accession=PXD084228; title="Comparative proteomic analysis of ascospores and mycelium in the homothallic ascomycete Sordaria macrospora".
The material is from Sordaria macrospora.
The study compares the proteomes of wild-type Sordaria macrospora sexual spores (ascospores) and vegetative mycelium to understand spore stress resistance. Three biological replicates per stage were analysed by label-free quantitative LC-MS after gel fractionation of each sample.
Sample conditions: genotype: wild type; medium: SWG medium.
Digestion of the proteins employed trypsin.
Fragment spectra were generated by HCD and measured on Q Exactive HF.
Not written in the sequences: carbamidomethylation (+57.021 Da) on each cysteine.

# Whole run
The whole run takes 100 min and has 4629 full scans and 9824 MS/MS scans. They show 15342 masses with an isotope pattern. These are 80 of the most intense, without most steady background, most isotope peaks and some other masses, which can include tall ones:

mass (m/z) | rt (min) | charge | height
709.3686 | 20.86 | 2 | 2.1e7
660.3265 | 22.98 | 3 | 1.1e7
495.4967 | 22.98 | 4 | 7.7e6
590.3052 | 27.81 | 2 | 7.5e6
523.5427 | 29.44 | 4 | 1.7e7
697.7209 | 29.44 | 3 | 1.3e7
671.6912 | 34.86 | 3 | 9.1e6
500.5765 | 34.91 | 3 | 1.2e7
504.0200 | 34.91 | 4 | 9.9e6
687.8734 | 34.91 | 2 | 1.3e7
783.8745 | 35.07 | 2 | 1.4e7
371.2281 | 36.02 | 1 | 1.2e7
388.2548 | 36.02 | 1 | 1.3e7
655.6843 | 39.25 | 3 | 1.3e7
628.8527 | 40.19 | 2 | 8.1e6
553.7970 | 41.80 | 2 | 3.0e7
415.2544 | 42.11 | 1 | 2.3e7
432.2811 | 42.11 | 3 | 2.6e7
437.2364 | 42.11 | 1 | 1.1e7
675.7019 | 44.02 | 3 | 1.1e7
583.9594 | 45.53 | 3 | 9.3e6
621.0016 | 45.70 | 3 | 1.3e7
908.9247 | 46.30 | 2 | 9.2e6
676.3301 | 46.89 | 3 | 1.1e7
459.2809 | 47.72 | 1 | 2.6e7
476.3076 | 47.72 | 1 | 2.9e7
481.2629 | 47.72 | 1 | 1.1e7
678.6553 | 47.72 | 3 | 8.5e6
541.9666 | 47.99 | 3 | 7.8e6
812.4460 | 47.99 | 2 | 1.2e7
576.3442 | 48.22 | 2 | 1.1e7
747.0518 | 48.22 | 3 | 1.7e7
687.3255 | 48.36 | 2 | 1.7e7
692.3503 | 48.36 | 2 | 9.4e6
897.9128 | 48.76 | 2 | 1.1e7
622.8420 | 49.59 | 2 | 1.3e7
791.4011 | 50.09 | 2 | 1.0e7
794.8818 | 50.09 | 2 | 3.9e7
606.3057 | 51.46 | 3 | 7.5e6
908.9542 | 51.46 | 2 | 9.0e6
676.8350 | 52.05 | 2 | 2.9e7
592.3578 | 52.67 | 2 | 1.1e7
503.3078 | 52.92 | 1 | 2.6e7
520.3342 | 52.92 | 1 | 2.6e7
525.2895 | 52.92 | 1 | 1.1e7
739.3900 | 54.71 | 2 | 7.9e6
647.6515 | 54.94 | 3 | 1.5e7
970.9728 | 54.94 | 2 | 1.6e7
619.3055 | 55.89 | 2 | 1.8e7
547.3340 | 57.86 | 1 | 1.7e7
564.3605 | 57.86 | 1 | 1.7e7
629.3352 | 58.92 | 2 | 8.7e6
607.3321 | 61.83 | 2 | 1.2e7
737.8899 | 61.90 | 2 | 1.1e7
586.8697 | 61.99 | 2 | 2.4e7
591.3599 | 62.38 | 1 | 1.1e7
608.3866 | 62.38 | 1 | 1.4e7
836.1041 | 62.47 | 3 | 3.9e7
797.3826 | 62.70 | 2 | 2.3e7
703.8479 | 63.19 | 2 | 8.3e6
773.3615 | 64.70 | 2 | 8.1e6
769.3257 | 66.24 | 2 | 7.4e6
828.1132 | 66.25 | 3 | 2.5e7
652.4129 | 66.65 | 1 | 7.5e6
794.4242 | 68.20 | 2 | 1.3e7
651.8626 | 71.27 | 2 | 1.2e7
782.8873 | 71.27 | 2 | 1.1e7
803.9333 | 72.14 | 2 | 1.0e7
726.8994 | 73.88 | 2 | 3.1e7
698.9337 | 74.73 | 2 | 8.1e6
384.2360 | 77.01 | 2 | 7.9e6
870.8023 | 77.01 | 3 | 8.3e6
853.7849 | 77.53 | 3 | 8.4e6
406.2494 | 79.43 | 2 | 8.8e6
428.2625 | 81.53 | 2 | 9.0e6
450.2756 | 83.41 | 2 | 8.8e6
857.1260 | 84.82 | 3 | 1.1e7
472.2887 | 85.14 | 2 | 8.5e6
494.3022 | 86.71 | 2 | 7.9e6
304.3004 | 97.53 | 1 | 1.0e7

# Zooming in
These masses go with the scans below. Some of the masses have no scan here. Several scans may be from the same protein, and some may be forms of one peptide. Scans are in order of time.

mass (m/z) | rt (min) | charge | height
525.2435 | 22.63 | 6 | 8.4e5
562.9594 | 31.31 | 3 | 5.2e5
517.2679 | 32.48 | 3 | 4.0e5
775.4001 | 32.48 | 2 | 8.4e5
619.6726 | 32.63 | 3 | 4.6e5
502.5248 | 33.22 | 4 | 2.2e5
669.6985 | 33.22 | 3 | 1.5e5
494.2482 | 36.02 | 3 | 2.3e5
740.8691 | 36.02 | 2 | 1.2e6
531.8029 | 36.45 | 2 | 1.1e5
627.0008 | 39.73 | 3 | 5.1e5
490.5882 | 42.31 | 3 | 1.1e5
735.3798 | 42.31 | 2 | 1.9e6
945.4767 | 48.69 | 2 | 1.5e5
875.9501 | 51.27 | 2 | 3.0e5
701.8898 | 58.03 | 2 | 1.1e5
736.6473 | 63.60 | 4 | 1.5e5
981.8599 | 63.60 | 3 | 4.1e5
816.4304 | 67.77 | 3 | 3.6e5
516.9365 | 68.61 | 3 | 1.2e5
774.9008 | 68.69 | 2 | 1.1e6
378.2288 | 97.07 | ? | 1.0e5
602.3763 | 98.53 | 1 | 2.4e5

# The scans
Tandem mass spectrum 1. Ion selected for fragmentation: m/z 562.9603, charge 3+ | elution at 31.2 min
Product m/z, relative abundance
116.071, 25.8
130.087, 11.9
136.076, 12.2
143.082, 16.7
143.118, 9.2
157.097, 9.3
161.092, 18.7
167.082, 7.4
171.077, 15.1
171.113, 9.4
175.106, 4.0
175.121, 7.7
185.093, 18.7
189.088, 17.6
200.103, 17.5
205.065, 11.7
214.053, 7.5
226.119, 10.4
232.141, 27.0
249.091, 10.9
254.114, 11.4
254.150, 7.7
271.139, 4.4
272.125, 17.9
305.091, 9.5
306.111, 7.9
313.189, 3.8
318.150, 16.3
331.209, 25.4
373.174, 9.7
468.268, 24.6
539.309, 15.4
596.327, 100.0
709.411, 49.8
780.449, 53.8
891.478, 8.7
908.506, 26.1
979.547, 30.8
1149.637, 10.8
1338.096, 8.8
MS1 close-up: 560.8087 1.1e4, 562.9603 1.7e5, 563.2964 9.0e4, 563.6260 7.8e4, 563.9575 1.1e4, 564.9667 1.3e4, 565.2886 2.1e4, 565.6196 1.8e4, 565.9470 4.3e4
Proposed sequence: STTTM(ox)GLAQALGAHVGR
Posterior probability: 99%
Alternatives: nothing close
Protein: C-1-tetrahydrofolate synthase, cytoplasmic (SMACR_06300, A0A8S9A023)
Assigned peaks:
- 143.12: GL-CO internal
- 157.10: VG internal
- 161.09: a2
- 171.08: b2-H2O
- 171.11: GL internal
- 175.12: y1
- 189.09: b2
- 200.10: AQ internal
- 205.07: M(ox)G internal
- 232.14: y2
- 249.09: TM(ox) internal
- 271.14: AQA internal
- 272.13: b3-H2O
- 306.11: TM(ox)G internal
- 313.19: LAQ internal
- 318.15: M(ox)GL internal
- 331.21: y3
- 373.17: b4-H2O
- 468.27: y4
- 539.31: y5
- 596.33: y6
- 709.41: y7
- 780.45: y8
- 891.48: y9-NH3
- 908.51: y9
- 979.55: y10

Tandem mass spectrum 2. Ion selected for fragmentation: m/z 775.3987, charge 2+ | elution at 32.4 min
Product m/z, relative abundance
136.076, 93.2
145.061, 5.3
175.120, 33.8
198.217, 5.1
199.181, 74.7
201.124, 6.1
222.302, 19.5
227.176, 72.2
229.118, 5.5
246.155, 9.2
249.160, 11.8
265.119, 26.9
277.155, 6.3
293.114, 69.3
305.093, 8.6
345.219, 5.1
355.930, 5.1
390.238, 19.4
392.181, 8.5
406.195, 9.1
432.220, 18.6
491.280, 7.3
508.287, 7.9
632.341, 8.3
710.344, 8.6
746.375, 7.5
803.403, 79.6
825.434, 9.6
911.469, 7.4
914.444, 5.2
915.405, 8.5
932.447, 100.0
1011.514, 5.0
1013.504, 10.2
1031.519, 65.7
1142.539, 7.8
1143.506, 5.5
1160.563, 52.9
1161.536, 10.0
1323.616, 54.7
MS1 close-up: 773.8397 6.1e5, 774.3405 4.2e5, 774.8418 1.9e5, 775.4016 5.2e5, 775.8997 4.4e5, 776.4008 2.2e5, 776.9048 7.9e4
Proposed sequence: LLYEVEGNTVQER
Posterior probability: 99%
Alternatives: nothing close
Protein: C-1-tetrahydrofolate synthase, cytoplasmic (SMACR_06300, A0A8S9A023)
Assigned peaks:
- 136.08: immonium Y
- 175.12: y1
- 199.18: a2
- 201.12: TV internal
- 227.18: b2
- 229.12: EV internal
- 249.16: LY-CO internal
- 265.12: YE-CO internal
- 277.16: LY internal
- 293.11: YE internal
- 390.24: b3
- 392.18: YEV internal
- 432.22: y3
- 632.34: y5
- 710.34: y12-NH3++
- 746.38: y6
- 803.40: y7
- 914.44: y8-H2O
- 915.41: y8-NH3
- 932.45: y8
- 1013.50: y9-H2O
- 1031.52: y9
- 1142.54: y10-H2O
- 1143.51: y10-NH3
- 1160.56: y10
- 1323.62: y11

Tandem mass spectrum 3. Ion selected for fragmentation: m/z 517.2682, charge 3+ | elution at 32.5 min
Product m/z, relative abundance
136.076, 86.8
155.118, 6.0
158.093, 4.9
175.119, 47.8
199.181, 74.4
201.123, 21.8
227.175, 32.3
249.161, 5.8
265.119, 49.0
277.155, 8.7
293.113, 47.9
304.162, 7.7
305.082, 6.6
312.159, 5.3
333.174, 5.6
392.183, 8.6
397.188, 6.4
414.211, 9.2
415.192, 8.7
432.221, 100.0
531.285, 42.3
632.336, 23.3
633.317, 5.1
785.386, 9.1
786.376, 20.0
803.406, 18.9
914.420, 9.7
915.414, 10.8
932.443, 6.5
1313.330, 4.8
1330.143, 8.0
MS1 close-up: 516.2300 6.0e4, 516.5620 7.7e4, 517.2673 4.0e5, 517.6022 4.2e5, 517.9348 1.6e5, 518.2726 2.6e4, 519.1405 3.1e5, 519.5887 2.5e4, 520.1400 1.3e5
The same neutral mass as scan 2, in a different charge state and at about the same time. Recurring here: that scan's b2, y1, y3, y5, y7 and y8.
Proposed sequence: LLYEVEGNTVQER
Posterior probability: 99%
Alternatives: nothing close
Protein: C-1-tetrahydrofolate synthase, cytoplasmic (SMACR_06300, A0A8S9A023)
Assigned peaks:
- 136.08: immonium Y
- 158.09: y1-NH3
- 175.12: y1
- 199.18: a2
- 201.12: TV internal
- 227.18: b2
- 249.16: LY-CO internal
- 265.12: YE-CO internal
- 277.16: LY internal
- 293.11: YE internal
- 304.16: y2
- 392.18: YEV internal
- 414.21: y3-H2O
- 415.19: y3-NH3
- 432.22: y3
- 531.29: y4
- 632.34: y5
- 785.39: y7-H2O
- 786.38: y7-NH3
- 803.41: y7
- 915.41: y8-NH3
- 932.44: y8

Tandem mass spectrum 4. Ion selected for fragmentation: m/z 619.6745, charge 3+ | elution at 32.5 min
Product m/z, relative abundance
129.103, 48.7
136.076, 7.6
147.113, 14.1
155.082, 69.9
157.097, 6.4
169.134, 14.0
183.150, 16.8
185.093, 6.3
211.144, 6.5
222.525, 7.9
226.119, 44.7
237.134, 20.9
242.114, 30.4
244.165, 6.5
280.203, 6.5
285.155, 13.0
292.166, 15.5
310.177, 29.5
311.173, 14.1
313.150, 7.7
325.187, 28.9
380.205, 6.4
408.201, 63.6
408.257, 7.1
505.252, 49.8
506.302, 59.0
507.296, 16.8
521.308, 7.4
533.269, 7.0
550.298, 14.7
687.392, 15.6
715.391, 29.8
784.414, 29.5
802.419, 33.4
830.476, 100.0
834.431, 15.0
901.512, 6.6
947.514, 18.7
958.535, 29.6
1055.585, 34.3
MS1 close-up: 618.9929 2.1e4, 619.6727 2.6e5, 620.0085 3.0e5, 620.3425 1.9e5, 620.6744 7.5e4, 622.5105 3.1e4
Proposed sequence: VHGGGPPISPGAPLNPVYK
Posterior probability: 99%
Alternatives: nothing close
Protein: C-1-tetrahydrofolate synthase, cytoplasmic (SMACR_06300, A0A8S9A023)
Assigned peaks:
- 129.10: y1-H2O
- 136.08: immonium Y
- 147.11: y1
- 155.08: GP internal
- 157.10: SP-CO internal
- 183.15: PI-CO internal
- 185.09: SP internal
- 211.14: PI internal
- 226.12: PGA internal
- 237.13: b2
- 242.11: SPG internal
- 292.17: y2-H2O
- 310.18: y2
- 311.17: NPV internal
- 313.15: SPGA internal
- 325.19: PLN internal
- 380.21: a5
- 408.20: b5
- 505.25: b6
- 506.30: y4
- 521.31: PLNPV internal
- 550.30: PGAPLN internal
- 687.39: a8
- 715.39: b8
- 784.41: b9-H2O
- 802.42: b9
- 830.48: y7
- 901.51: y8
- 958.54: y9
- 1055.59: y10

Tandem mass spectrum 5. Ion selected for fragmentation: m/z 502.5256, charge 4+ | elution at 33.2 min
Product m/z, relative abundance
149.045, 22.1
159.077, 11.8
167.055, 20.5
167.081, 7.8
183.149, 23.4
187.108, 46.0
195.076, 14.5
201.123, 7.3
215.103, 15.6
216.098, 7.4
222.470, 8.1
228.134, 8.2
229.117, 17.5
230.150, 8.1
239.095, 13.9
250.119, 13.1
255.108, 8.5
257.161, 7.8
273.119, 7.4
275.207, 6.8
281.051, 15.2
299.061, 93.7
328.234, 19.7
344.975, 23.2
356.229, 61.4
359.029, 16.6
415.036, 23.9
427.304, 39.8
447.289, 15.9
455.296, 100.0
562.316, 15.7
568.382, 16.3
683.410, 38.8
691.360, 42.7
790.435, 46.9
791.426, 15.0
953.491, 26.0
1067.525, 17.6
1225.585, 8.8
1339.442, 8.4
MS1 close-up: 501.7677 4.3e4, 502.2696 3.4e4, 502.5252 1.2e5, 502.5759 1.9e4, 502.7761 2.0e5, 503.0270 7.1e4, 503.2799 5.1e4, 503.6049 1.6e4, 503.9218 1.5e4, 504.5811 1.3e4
Proposed sequence: KGAVVIDVGTNYVEDATKK
Posterior probability: 99%
Alternatives: nothing close
Protein: C-1-tetrahydrofolate synthase, cytoplasmic (SMACR_06300, A0A8S9A023)
Assigned peaks:
- 159.08: GT internal
- 187.11: DV-CO internal
- 201.12: ID-CO internal
- 215.10: DV internal
- 216.10: TN internal
- 228.13: GAV internal
- 229.12: ID internal
- 230.15: TK internal
- 255.11: GTN-H2O internal
- 257.16: b3
- 273.12: GTN internal
- 275.21: y2
- 328.23: a4
- 356.23: b4
- 427.30: a5
- 447.29: y4
- 455.30: b5
- 562.32: y5
- 568.38: b6
- 683.41: b7
- 691.36: y6
- 790.44: y7
- 953.49: y8
- 1067.53: y9
- 1225.59: y11

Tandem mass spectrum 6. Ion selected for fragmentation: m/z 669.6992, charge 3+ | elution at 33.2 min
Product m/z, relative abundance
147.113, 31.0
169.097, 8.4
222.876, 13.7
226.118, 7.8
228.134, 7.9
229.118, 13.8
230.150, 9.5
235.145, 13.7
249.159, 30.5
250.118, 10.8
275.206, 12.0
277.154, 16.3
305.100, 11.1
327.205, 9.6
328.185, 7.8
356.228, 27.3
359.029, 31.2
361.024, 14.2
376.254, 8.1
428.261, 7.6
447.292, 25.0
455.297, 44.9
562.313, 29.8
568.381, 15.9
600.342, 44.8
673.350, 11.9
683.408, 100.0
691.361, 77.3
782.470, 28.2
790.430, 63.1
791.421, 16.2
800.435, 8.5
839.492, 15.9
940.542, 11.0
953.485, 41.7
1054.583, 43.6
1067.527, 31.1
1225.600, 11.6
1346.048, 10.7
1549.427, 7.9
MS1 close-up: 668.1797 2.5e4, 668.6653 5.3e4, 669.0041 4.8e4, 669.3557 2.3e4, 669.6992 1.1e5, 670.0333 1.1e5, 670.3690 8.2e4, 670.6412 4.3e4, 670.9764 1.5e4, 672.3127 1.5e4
Same neutral mass as scan 5, at another charge and at about the same time. Shared peaks include scan 5's y2, y4, y5, y6, y7, y8, y9 and y11.
Proposed sequence: KGAVVIDVGTNYVEDATKK
Posterior probability: 99%
Alternatives: nothing close
Protein: C-1-tetrahydrofolate synthase, cytoplasmic (SMACR_06300, A0A8S9A023)
Assigned peaks:
- 147.11: y1
- 169.10: b2-NH3
- 228.13: GAV internal
- 229.12: ID internal
- 230.15: TK internal
- 275.21: y2
- 328.19: VID internal
- 356.23: b4
- 376.25: y3
- 447.29: y4
- 455.30: b5
- 562.31: y5
- 568.38: b6
- 673.35: y6-H2O
- 683.41: b7
- 691.36: y6
- 782.47: b8
- 790.43: y7
- 839.49: b9
- 940.54: b10
- 953.49: y8
- 1054.58: b11
- 1067.53: y9
- 1225.60: y11

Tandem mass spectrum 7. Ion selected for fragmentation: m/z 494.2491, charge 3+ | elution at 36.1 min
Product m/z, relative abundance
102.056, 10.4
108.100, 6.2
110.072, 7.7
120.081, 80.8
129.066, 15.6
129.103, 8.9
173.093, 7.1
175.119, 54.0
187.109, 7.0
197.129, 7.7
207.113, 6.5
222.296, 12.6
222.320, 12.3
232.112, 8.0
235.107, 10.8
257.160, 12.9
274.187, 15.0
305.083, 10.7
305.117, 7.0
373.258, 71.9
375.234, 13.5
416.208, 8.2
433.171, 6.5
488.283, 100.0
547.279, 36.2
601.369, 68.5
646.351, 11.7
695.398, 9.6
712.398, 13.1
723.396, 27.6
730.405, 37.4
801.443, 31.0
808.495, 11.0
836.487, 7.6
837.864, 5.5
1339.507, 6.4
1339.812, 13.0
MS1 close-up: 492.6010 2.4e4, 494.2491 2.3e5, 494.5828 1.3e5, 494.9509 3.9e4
Proposed sequence: FSTDTQAEIDVVR
Posterior probability: 99%
Alternatives: nothing close
Protein: C-1-tetrahydrofolate synthase, cytoplasmic (SMACR_06300, A0A8S9A023)
Assigned peaks:
- 102.06: immonium E
- 120.08: immonium F
- 175.12: y1
- 207.11: a2
- 235.11: b2
- 257.16: y2-NH3
- 274.19: y2
- 373.26: y3
- 433.17: b4-H2O
- 488.28: y4
- 601.37: y5
- 712.40: y6-H2O
- 730.41: y6
- 801.44: y7

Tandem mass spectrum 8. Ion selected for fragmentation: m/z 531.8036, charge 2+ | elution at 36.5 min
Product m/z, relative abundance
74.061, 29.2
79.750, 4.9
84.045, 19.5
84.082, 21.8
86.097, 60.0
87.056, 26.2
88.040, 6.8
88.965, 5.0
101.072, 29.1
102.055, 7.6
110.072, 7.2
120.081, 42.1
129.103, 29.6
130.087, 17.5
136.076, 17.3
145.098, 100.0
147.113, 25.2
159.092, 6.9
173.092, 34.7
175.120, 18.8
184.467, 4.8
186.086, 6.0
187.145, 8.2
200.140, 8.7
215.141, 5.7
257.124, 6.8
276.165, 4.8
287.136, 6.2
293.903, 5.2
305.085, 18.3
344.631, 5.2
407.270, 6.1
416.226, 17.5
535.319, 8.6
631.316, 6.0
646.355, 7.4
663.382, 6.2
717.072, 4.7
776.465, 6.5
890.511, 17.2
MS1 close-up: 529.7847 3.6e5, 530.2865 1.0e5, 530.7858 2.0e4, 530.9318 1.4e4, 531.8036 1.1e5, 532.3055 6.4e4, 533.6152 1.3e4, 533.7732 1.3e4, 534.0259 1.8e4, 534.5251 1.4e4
Proposed sequence: TANLQQFLK
Posterior probability: 99%
Alternatives: nothing close
Protein: C-1-tetrahydrofolate synthase, cytoplasmic (SMACR_06300, A0A8S9A023)
Assigned peaks:
- 74.06: a1
- 84.05: immonium Q-NH3
- 84.08: immonium K-NH3
- 86.10: immonium L/I
- 87.06: immonium N
- 101.07: immonium Q
- 120.08: immonium F
- 129.10: y1-H2O
- 130.09: y1-NH3
- 145.10: a2
- 147.11: y1
- 173.09: b2
- 186.09: AN internal
- 257.12: QQ internal
- 287.14: b3
- 407.27: y3
- 535.32: y4
- 646.36: y5-NH3
- 663.38: y5
- 776.47: y6
- 890.51: y7

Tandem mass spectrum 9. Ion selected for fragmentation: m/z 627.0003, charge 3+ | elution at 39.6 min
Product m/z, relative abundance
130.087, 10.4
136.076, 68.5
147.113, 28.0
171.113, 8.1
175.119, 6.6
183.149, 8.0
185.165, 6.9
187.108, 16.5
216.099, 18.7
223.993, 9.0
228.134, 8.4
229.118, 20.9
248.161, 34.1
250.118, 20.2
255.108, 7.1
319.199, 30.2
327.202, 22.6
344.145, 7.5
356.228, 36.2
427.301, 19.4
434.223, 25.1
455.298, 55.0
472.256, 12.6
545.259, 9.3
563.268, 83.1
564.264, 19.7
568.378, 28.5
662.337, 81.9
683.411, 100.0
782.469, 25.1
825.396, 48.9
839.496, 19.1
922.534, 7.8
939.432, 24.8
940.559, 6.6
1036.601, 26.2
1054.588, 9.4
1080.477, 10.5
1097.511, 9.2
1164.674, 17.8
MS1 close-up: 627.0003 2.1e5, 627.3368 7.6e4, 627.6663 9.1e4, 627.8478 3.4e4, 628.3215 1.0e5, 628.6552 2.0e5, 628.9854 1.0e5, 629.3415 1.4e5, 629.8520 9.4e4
Relative to scan 5, this peptide measures about 128.09 Da lighter. The peaks in common include that scan's b4, b5, b6 and b7. Moved by the same mass: that scan's y2 to 147.11 (y1 here), y4 to 319.20 (y3 here), y5 to 434.22 (y4 here), y6 to 563.27 (y5 here), y7 to 662.34 (y6 here).
Proposed sequence: KGAVVIDVGTNYVEDATK
Posterior probability: 99%
Alternatives: nothing close
Protein: C-1-tetrahydrofolate synthase, cytoplasmic (SMACR_06300, A0A8S9A023)
Assigned peaks:
- 130.09: y1-NH3
- 136.08: immonium Y
- 147.11: y1
- 171.11: AV internal
- 216.10: TN internal
- 228.13: GAV internal
- 229.12: ID internal
- 248.16: y2
- 319.20: y3
- 327.20: GAVV internal
- 344.15: VED internal
- 356.23: b4
- 427.30: a5
- 434.22: y4
- 455.30: b5
- 545.26: y5-H2O
- 563.27: y5
- 568.38: b6
- 662.34: y6
- 683.41: b7
- 782.47: b8
- 825.40: y7
- 839.50: b9
- 922.53: b10-H2O
- 939.43: y8
- 940.56: b10
- 1054.59: b11
- 1080.48: y10-NH3
- 1097.51: y10

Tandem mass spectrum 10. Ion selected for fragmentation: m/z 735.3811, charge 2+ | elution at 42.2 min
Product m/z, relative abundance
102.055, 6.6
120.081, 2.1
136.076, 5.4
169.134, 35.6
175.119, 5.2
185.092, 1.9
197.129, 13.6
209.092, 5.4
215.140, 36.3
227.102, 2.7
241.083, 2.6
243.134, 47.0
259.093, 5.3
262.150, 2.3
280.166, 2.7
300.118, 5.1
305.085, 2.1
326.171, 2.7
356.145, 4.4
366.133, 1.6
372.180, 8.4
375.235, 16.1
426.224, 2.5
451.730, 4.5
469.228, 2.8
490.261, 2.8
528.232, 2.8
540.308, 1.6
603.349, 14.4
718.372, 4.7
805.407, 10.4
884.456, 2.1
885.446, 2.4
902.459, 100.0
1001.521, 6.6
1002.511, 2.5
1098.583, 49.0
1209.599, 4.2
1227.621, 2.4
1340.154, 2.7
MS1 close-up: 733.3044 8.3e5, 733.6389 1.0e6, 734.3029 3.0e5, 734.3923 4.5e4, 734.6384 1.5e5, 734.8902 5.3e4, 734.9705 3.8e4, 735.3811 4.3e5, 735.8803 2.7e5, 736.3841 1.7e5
Proposed sequence: LEEPVPSDIDISR
Posterior probability: 99%
Alternatives: nothing close
Protein: C-1-tetrahydrofolate synthase, cytoplasmic (SMACR_06300, A0A8S9A023)
Assigned peaks:
- 102.06: immonium E
- 169.13: PV-CO internal
- 175.12: y1
- 185.09: PS internal
- 197.13: PV internal
- 209.09: EP-H2O internal
- 215.14: a2
- 227.10: EP internal
- 241.08: EE-H2O internal
- 243.13: b2
- 259.09: EE internal
- 262.15: y2
- 300.12: PSD internal
- 326.17: EPV internal
- 356.15: EEP internal
- 372.18: b3
- 375.24: y3
- 451.73: y8++
- 469.23: b4
- 490.26: y4
- 528.23: PSDID internal
- 603.35: y5
- 718.37: y6
- 805.41: y7
- 884.46: y8-H2O
- 902.46: y8
- 1001.52: y9
- 1098.58: y10
- 1209.60: y11-H2O
- 1227.62: y11

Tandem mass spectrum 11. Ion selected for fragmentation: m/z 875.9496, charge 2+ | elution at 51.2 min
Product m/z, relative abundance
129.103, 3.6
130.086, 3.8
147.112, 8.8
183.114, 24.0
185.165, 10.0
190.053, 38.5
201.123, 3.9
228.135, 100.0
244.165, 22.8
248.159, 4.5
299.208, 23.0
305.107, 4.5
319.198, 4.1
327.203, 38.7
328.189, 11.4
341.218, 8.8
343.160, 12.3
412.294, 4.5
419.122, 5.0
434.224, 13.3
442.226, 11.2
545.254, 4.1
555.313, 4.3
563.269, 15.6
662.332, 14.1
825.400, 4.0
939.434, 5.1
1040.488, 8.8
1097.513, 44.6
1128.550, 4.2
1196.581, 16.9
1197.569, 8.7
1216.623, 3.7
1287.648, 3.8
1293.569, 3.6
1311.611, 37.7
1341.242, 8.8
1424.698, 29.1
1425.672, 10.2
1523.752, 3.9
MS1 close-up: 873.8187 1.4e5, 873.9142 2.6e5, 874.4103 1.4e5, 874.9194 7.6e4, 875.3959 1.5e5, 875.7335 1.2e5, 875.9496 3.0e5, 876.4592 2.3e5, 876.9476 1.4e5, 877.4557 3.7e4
Compared with scan 9, the neutral mass is about 128.09 Da lighter. Shared peaks include scan 9's y2, y3, y4, y5, y6, y7, y8 and y10. Shifted by that mass: scan 9's b4 to 228.14 (b3 here), b5 to 327.20 (b4 here), b7 to 555.31 (b6 here).
Proposed sequence: GAVVIDVGTNYVEDATK
Posterior probability: 99%
Alternatives: nothing close
Protein: C-1-tetrahydrofolate synthase, cytoplasmic (SMACR_06300, A0A8S9A023)
Assigned peaks:
- 129.10: y1-H2O
- 130.09: y1-NH3
- 147.11: y1
- 228.14: b3
- 248.16: y2
- 299.21: a4
- 319.20: y3
- 327.20: b4
- 328.19: VID internal
- 434.22: y4
- 545.25: y5-H2O
- 555.31: b6
- 563.27: y5
- 662.33: y6
- 825.40: y7
- 939.43: y8
- 1040.49: y9
- 1097.51: y10
- 1196.58: y11
- 1311.61: y12
- 1424.70: y13
- 1523.75: y14

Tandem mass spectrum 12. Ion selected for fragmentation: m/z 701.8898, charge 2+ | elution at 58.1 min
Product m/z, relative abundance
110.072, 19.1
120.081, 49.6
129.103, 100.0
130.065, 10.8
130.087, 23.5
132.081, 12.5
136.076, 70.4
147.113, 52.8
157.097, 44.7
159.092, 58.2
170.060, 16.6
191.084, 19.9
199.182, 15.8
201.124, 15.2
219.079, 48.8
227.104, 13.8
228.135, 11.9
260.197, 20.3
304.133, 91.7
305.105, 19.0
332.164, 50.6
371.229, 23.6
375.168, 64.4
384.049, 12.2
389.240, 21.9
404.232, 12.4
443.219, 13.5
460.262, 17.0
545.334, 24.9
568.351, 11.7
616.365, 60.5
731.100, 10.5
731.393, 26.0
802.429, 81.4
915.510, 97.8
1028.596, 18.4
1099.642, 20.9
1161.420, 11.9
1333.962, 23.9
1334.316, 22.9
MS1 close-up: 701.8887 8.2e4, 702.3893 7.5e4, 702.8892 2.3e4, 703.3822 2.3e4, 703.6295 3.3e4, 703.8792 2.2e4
Proposed sequence: GVM(ox)ALLADAGVELK
Posterior probability: 99%
Alternatives: nothing close
Protein: C-1-tetrahydrofolate synthase, cytoplasmic (SMACR_06300, A0A8S9A023)
Assigned peaks:
- 129.10: a2
- 130.09: y1-NH3
- 147.11: y1
- 157.10: b2
- 191.08: M(ox)A-CO internal
- 219.08: M(ox)A internal
- 228.14: AGV internal
- 260.20: y2
- 304.13: b3
- 332.16: M(ox)AL internal
- 371.23: y3-H2O
- 375.17: b4
- 389.24: y3
- 545.33: y5
- 616.37: y6
- 731.39: y7
- 802.43: y8
- 915.51: y9
- 1028.60: y10
- 1099.64: y11

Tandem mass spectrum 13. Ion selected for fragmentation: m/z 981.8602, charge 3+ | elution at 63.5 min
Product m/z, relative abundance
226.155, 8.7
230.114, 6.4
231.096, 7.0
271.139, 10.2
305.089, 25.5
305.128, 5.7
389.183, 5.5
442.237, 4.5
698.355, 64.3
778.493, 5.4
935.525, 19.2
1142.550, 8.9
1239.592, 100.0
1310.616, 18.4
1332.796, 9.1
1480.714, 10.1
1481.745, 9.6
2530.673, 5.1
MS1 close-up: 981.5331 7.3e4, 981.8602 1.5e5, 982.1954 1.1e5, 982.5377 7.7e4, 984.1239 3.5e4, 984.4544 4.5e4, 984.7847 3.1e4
Proposed sequence: AQAPKPITQIATEIGLAPSEVEPYGAYK at M+1
Posterior probability: 90%
Alternatives: nothing close
Protein: C-1-tetrahydrofolate synthase, cytoplasmic (SMACR_06300, A0A8S9A023)
Assigned peaks:
- 226.16: PK internal
- 230.11: TQ internal
- 231.10: TE internal
- 271.14: b3
- 389.18: PYGA internal
- 698.36: y6
- 935.53: b9
- 1142.55: y10
- 1239.59: y11
- 1310.62: y12
- 1480.71: y14

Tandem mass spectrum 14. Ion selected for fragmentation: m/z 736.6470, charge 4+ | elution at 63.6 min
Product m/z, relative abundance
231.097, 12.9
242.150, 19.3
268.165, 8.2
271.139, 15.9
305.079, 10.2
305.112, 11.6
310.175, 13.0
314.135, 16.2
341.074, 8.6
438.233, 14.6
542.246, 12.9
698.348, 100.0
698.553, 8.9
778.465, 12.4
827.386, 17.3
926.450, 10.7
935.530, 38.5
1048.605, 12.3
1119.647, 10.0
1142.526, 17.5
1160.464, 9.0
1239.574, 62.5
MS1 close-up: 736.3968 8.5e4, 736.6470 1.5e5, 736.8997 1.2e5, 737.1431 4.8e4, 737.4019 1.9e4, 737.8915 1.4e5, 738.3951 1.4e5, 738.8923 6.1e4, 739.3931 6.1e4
Proposed sequence: AQAPKPITQIATEIGLAPSEVEPYGAYK at M+1
Posterior probability: 90%
Alternatives: nothing close
Protein: C-1-tetrahydrofolate synthase, cytoplasmic (SMACR_06300, A0A8S9A023)
Assigned peaks:
- 231.10: TE internal
- 242.15: QI internal
- 271.14: b3
- 310.18: y2
- 314.14: PSE internal
- 438.23: y4
- 542.25: PSEVE internal
- 698.35: y6
- 827.39: y7
- 926.45: y8
- 935.53: b9
- 1048.61: b10
- 1119.65: b11
- 1142.53: y10
- 1239.57: y11

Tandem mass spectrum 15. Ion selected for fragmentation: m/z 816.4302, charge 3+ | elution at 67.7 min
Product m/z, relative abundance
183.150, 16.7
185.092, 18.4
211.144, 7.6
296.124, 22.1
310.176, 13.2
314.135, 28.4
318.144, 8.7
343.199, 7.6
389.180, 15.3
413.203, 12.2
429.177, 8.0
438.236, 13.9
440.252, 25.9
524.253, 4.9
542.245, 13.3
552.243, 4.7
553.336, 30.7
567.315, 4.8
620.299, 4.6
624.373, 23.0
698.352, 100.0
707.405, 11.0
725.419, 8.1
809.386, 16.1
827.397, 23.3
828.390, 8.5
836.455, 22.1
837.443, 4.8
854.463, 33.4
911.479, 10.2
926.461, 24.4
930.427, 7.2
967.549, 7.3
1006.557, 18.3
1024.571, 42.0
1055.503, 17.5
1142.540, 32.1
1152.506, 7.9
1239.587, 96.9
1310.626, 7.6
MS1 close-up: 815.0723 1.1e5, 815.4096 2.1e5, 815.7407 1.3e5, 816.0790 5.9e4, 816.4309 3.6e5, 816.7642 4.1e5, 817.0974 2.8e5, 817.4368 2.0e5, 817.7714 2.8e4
Proposed sequence: PITQIATEIGLAPSEVEPYGAYK
Posterior probability: 99%
Alternatives: nothing close
Protein: C-1-tetrahydrofolate synthase, cytoplasmic (SMACR_06300, A0A8S9A023)
Assigned peaks:
- 183.15: a2
- 185.09: PS internal
- 211.14: b2
- 296.12: PSE-H2O internal
- 310.18: y2
- 314.14: PSE internal
- 318.14: PYG internal
- 343.20: ITQ internal
- 389.18: PYGA internal
- 413.20: PSEV internal
- 438.24: y4
- 440.25: b4
- 542.25: PSEVE internal
- 552.24: PYGAY internal
- 553.34: b5
- 620.30: y11++
- 624.37: b6
- 698.35: y6
- 707.41: b7-H2O
- 725.42: b7
- 809.39: y7-H2O
- 827.40: y7
- 836.46: b8-H2O
- 837.44: b8-NH3
- 854.46: b8
- 926.46: y8
- 967.55: b9
- 1006.56: b10-H2O
- 1024.57: b10
- 1055.50: y9
- 1142.54: y10
- 1239.59: y11
- 1310.63: y12

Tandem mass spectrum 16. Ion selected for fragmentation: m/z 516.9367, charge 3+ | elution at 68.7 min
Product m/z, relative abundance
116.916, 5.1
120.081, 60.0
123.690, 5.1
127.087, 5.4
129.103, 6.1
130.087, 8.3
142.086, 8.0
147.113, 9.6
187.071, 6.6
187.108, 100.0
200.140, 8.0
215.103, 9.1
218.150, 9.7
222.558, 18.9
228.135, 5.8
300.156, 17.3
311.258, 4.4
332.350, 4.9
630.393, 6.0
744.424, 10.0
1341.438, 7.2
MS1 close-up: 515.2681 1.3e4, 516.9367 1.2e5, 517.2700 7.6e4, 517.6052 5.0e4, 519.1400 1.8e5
Proposed sequence: DVDGFGTLNIGELAK
Posterior probability: 90%
Alternatives: nothing close
Protein: C-1-tetrahydrofolate synthase, cytoplasmic (SMACR_06300, A0A8S9A023)
Assigned peaks:
- 120.08: immonium F
- 129.10: y1-H2O
- 130.09: y1-NH3
- 147.11: y1
- 187.07: GE internal
- 187.11: a2
- 200.14: y2-H2O
- 215.10: b2
- 218.15: y2
- 228.14: LN internal
- 300.16: IGE internal
- 630.39: y6
- 744.42: y7

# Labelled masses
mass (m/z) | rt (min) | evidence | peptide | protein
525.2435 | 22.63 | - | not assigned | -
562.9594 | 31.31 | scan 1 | STTTM(ox)GLAQALGAHVGR | C-1-tetrahydrofolate synthase, cytoplasmic (A0A8S9A023)
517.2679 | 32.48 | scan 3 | LLYEVEGNTVQER | C-1-tetrahydrofolate synthase, cytoplasmic (A0A8S9A023)
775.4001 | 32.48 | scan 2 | LLYEVEGNTVQER | C-1-tetrahydrofolate synthase, cytoplasmic (A0A8S9A023)
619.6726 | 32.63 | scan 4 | VHGGGPPISPGAPLNPVYK | C-1-tetrahydrofolate synthase, cytoplasmic (A0A8S9A023)
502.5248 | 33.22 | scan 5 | KGAVVIDVGTNYVEDATKK | C-1-tetrahydrofolate synthase, cytoplasmic (A0A8S9A023)
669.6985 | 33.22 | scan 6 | KGAVVIDVGTNYVEDATKK | C-1-tetrahydrofolate synthase, cytoplasmic (A0A8S9A023)
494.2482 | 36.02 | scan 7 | FSTDTQAEIDVVR | C-1-tetrahydrofolate synthase, cytoplasmic (A0A8S9A023)
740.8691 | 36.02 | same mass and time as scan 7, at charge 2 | FSTDTQAEIDVVR | C-1-tetrahydrofolate synthase, cytoplasmic (A0A8S9A023)
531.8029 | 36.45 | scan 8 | TANLQQFLK | C-1-tetrahydrofolate synthase, cytoplasmic (A0A8S9A023)
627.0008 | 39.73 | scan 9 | KGAVVIDVGTNYVEDATK | C-1-tetrahydrofolate synthase, cytoplasmic (A0A8S9A023)
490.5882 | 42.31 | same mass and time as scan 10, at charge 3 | LEEPVPSDIDISR | C-1-tetrahydrofolate synthase, cytoplasmic (A0A8S9A023)
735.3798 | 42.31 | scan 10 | LEEPVPSDIDISR | C-1-tetrahydrofolate synthase, cytoplasmic (A0A8S9A023)
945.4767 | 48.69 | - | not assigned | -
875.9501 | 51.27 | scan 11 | GAVVIDVGTNYVEDATK | C-1-tetrahydrofolate synthase, cytoplasmic (A0A8S9A023)
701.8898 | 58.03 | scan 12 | GVM(ox)ALLADAGVELK | C-1-tetrahydrofolate synthase, cytoplasmic (A0A8S9A023)
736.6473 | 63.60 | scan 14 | AQAPKPITQIATEIGLAPSEVEPYGAYK at M+1 | C-1-tetrahydrofolate synthase, cytoplasmic (A0A8S9A023)
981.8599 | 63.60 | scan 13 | AQAPKPITQIATEIGLAPSEVEPYGAYK at M+1 | C-1-tetrahydrofolate synthase, cytoplasmic (A0A8S9A023)
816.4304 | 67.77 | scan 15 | PITQIATEIGLAPSEVEPYGAYK | C-1-tetrahydrofolate synthase, cytoplasmic (A0A8S9A023)
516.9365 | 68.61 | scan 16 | DVDGFGTLNIGELAK | C-1-tetrahydrofolate synthase, cytoplasmic (A0A8S9A023)
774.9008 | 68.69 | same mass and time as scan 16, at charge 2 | DVDGFGTLNIGELAK | C-1-tetrahydrofolate synthase, cytoplasmic (A0A8S9A023)
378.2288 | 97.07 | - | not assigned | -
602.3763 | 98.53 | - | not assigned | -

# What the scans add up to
- Scans 1, 2, 3, 4, 5, 6, 7, 8, 9, 10, 11, 12, 13, 14, 15 and 16: 13 peptides of C-1-tetrahydrofolate synthase, cytoplasmic (SMACR_06300, A0A8S9A023). These scans cover residues 328-342, 356-369, 404-412, 434-452, 515-555, 590-606, 918-936, 971-983 and 1028-1040 of its 1150 residues.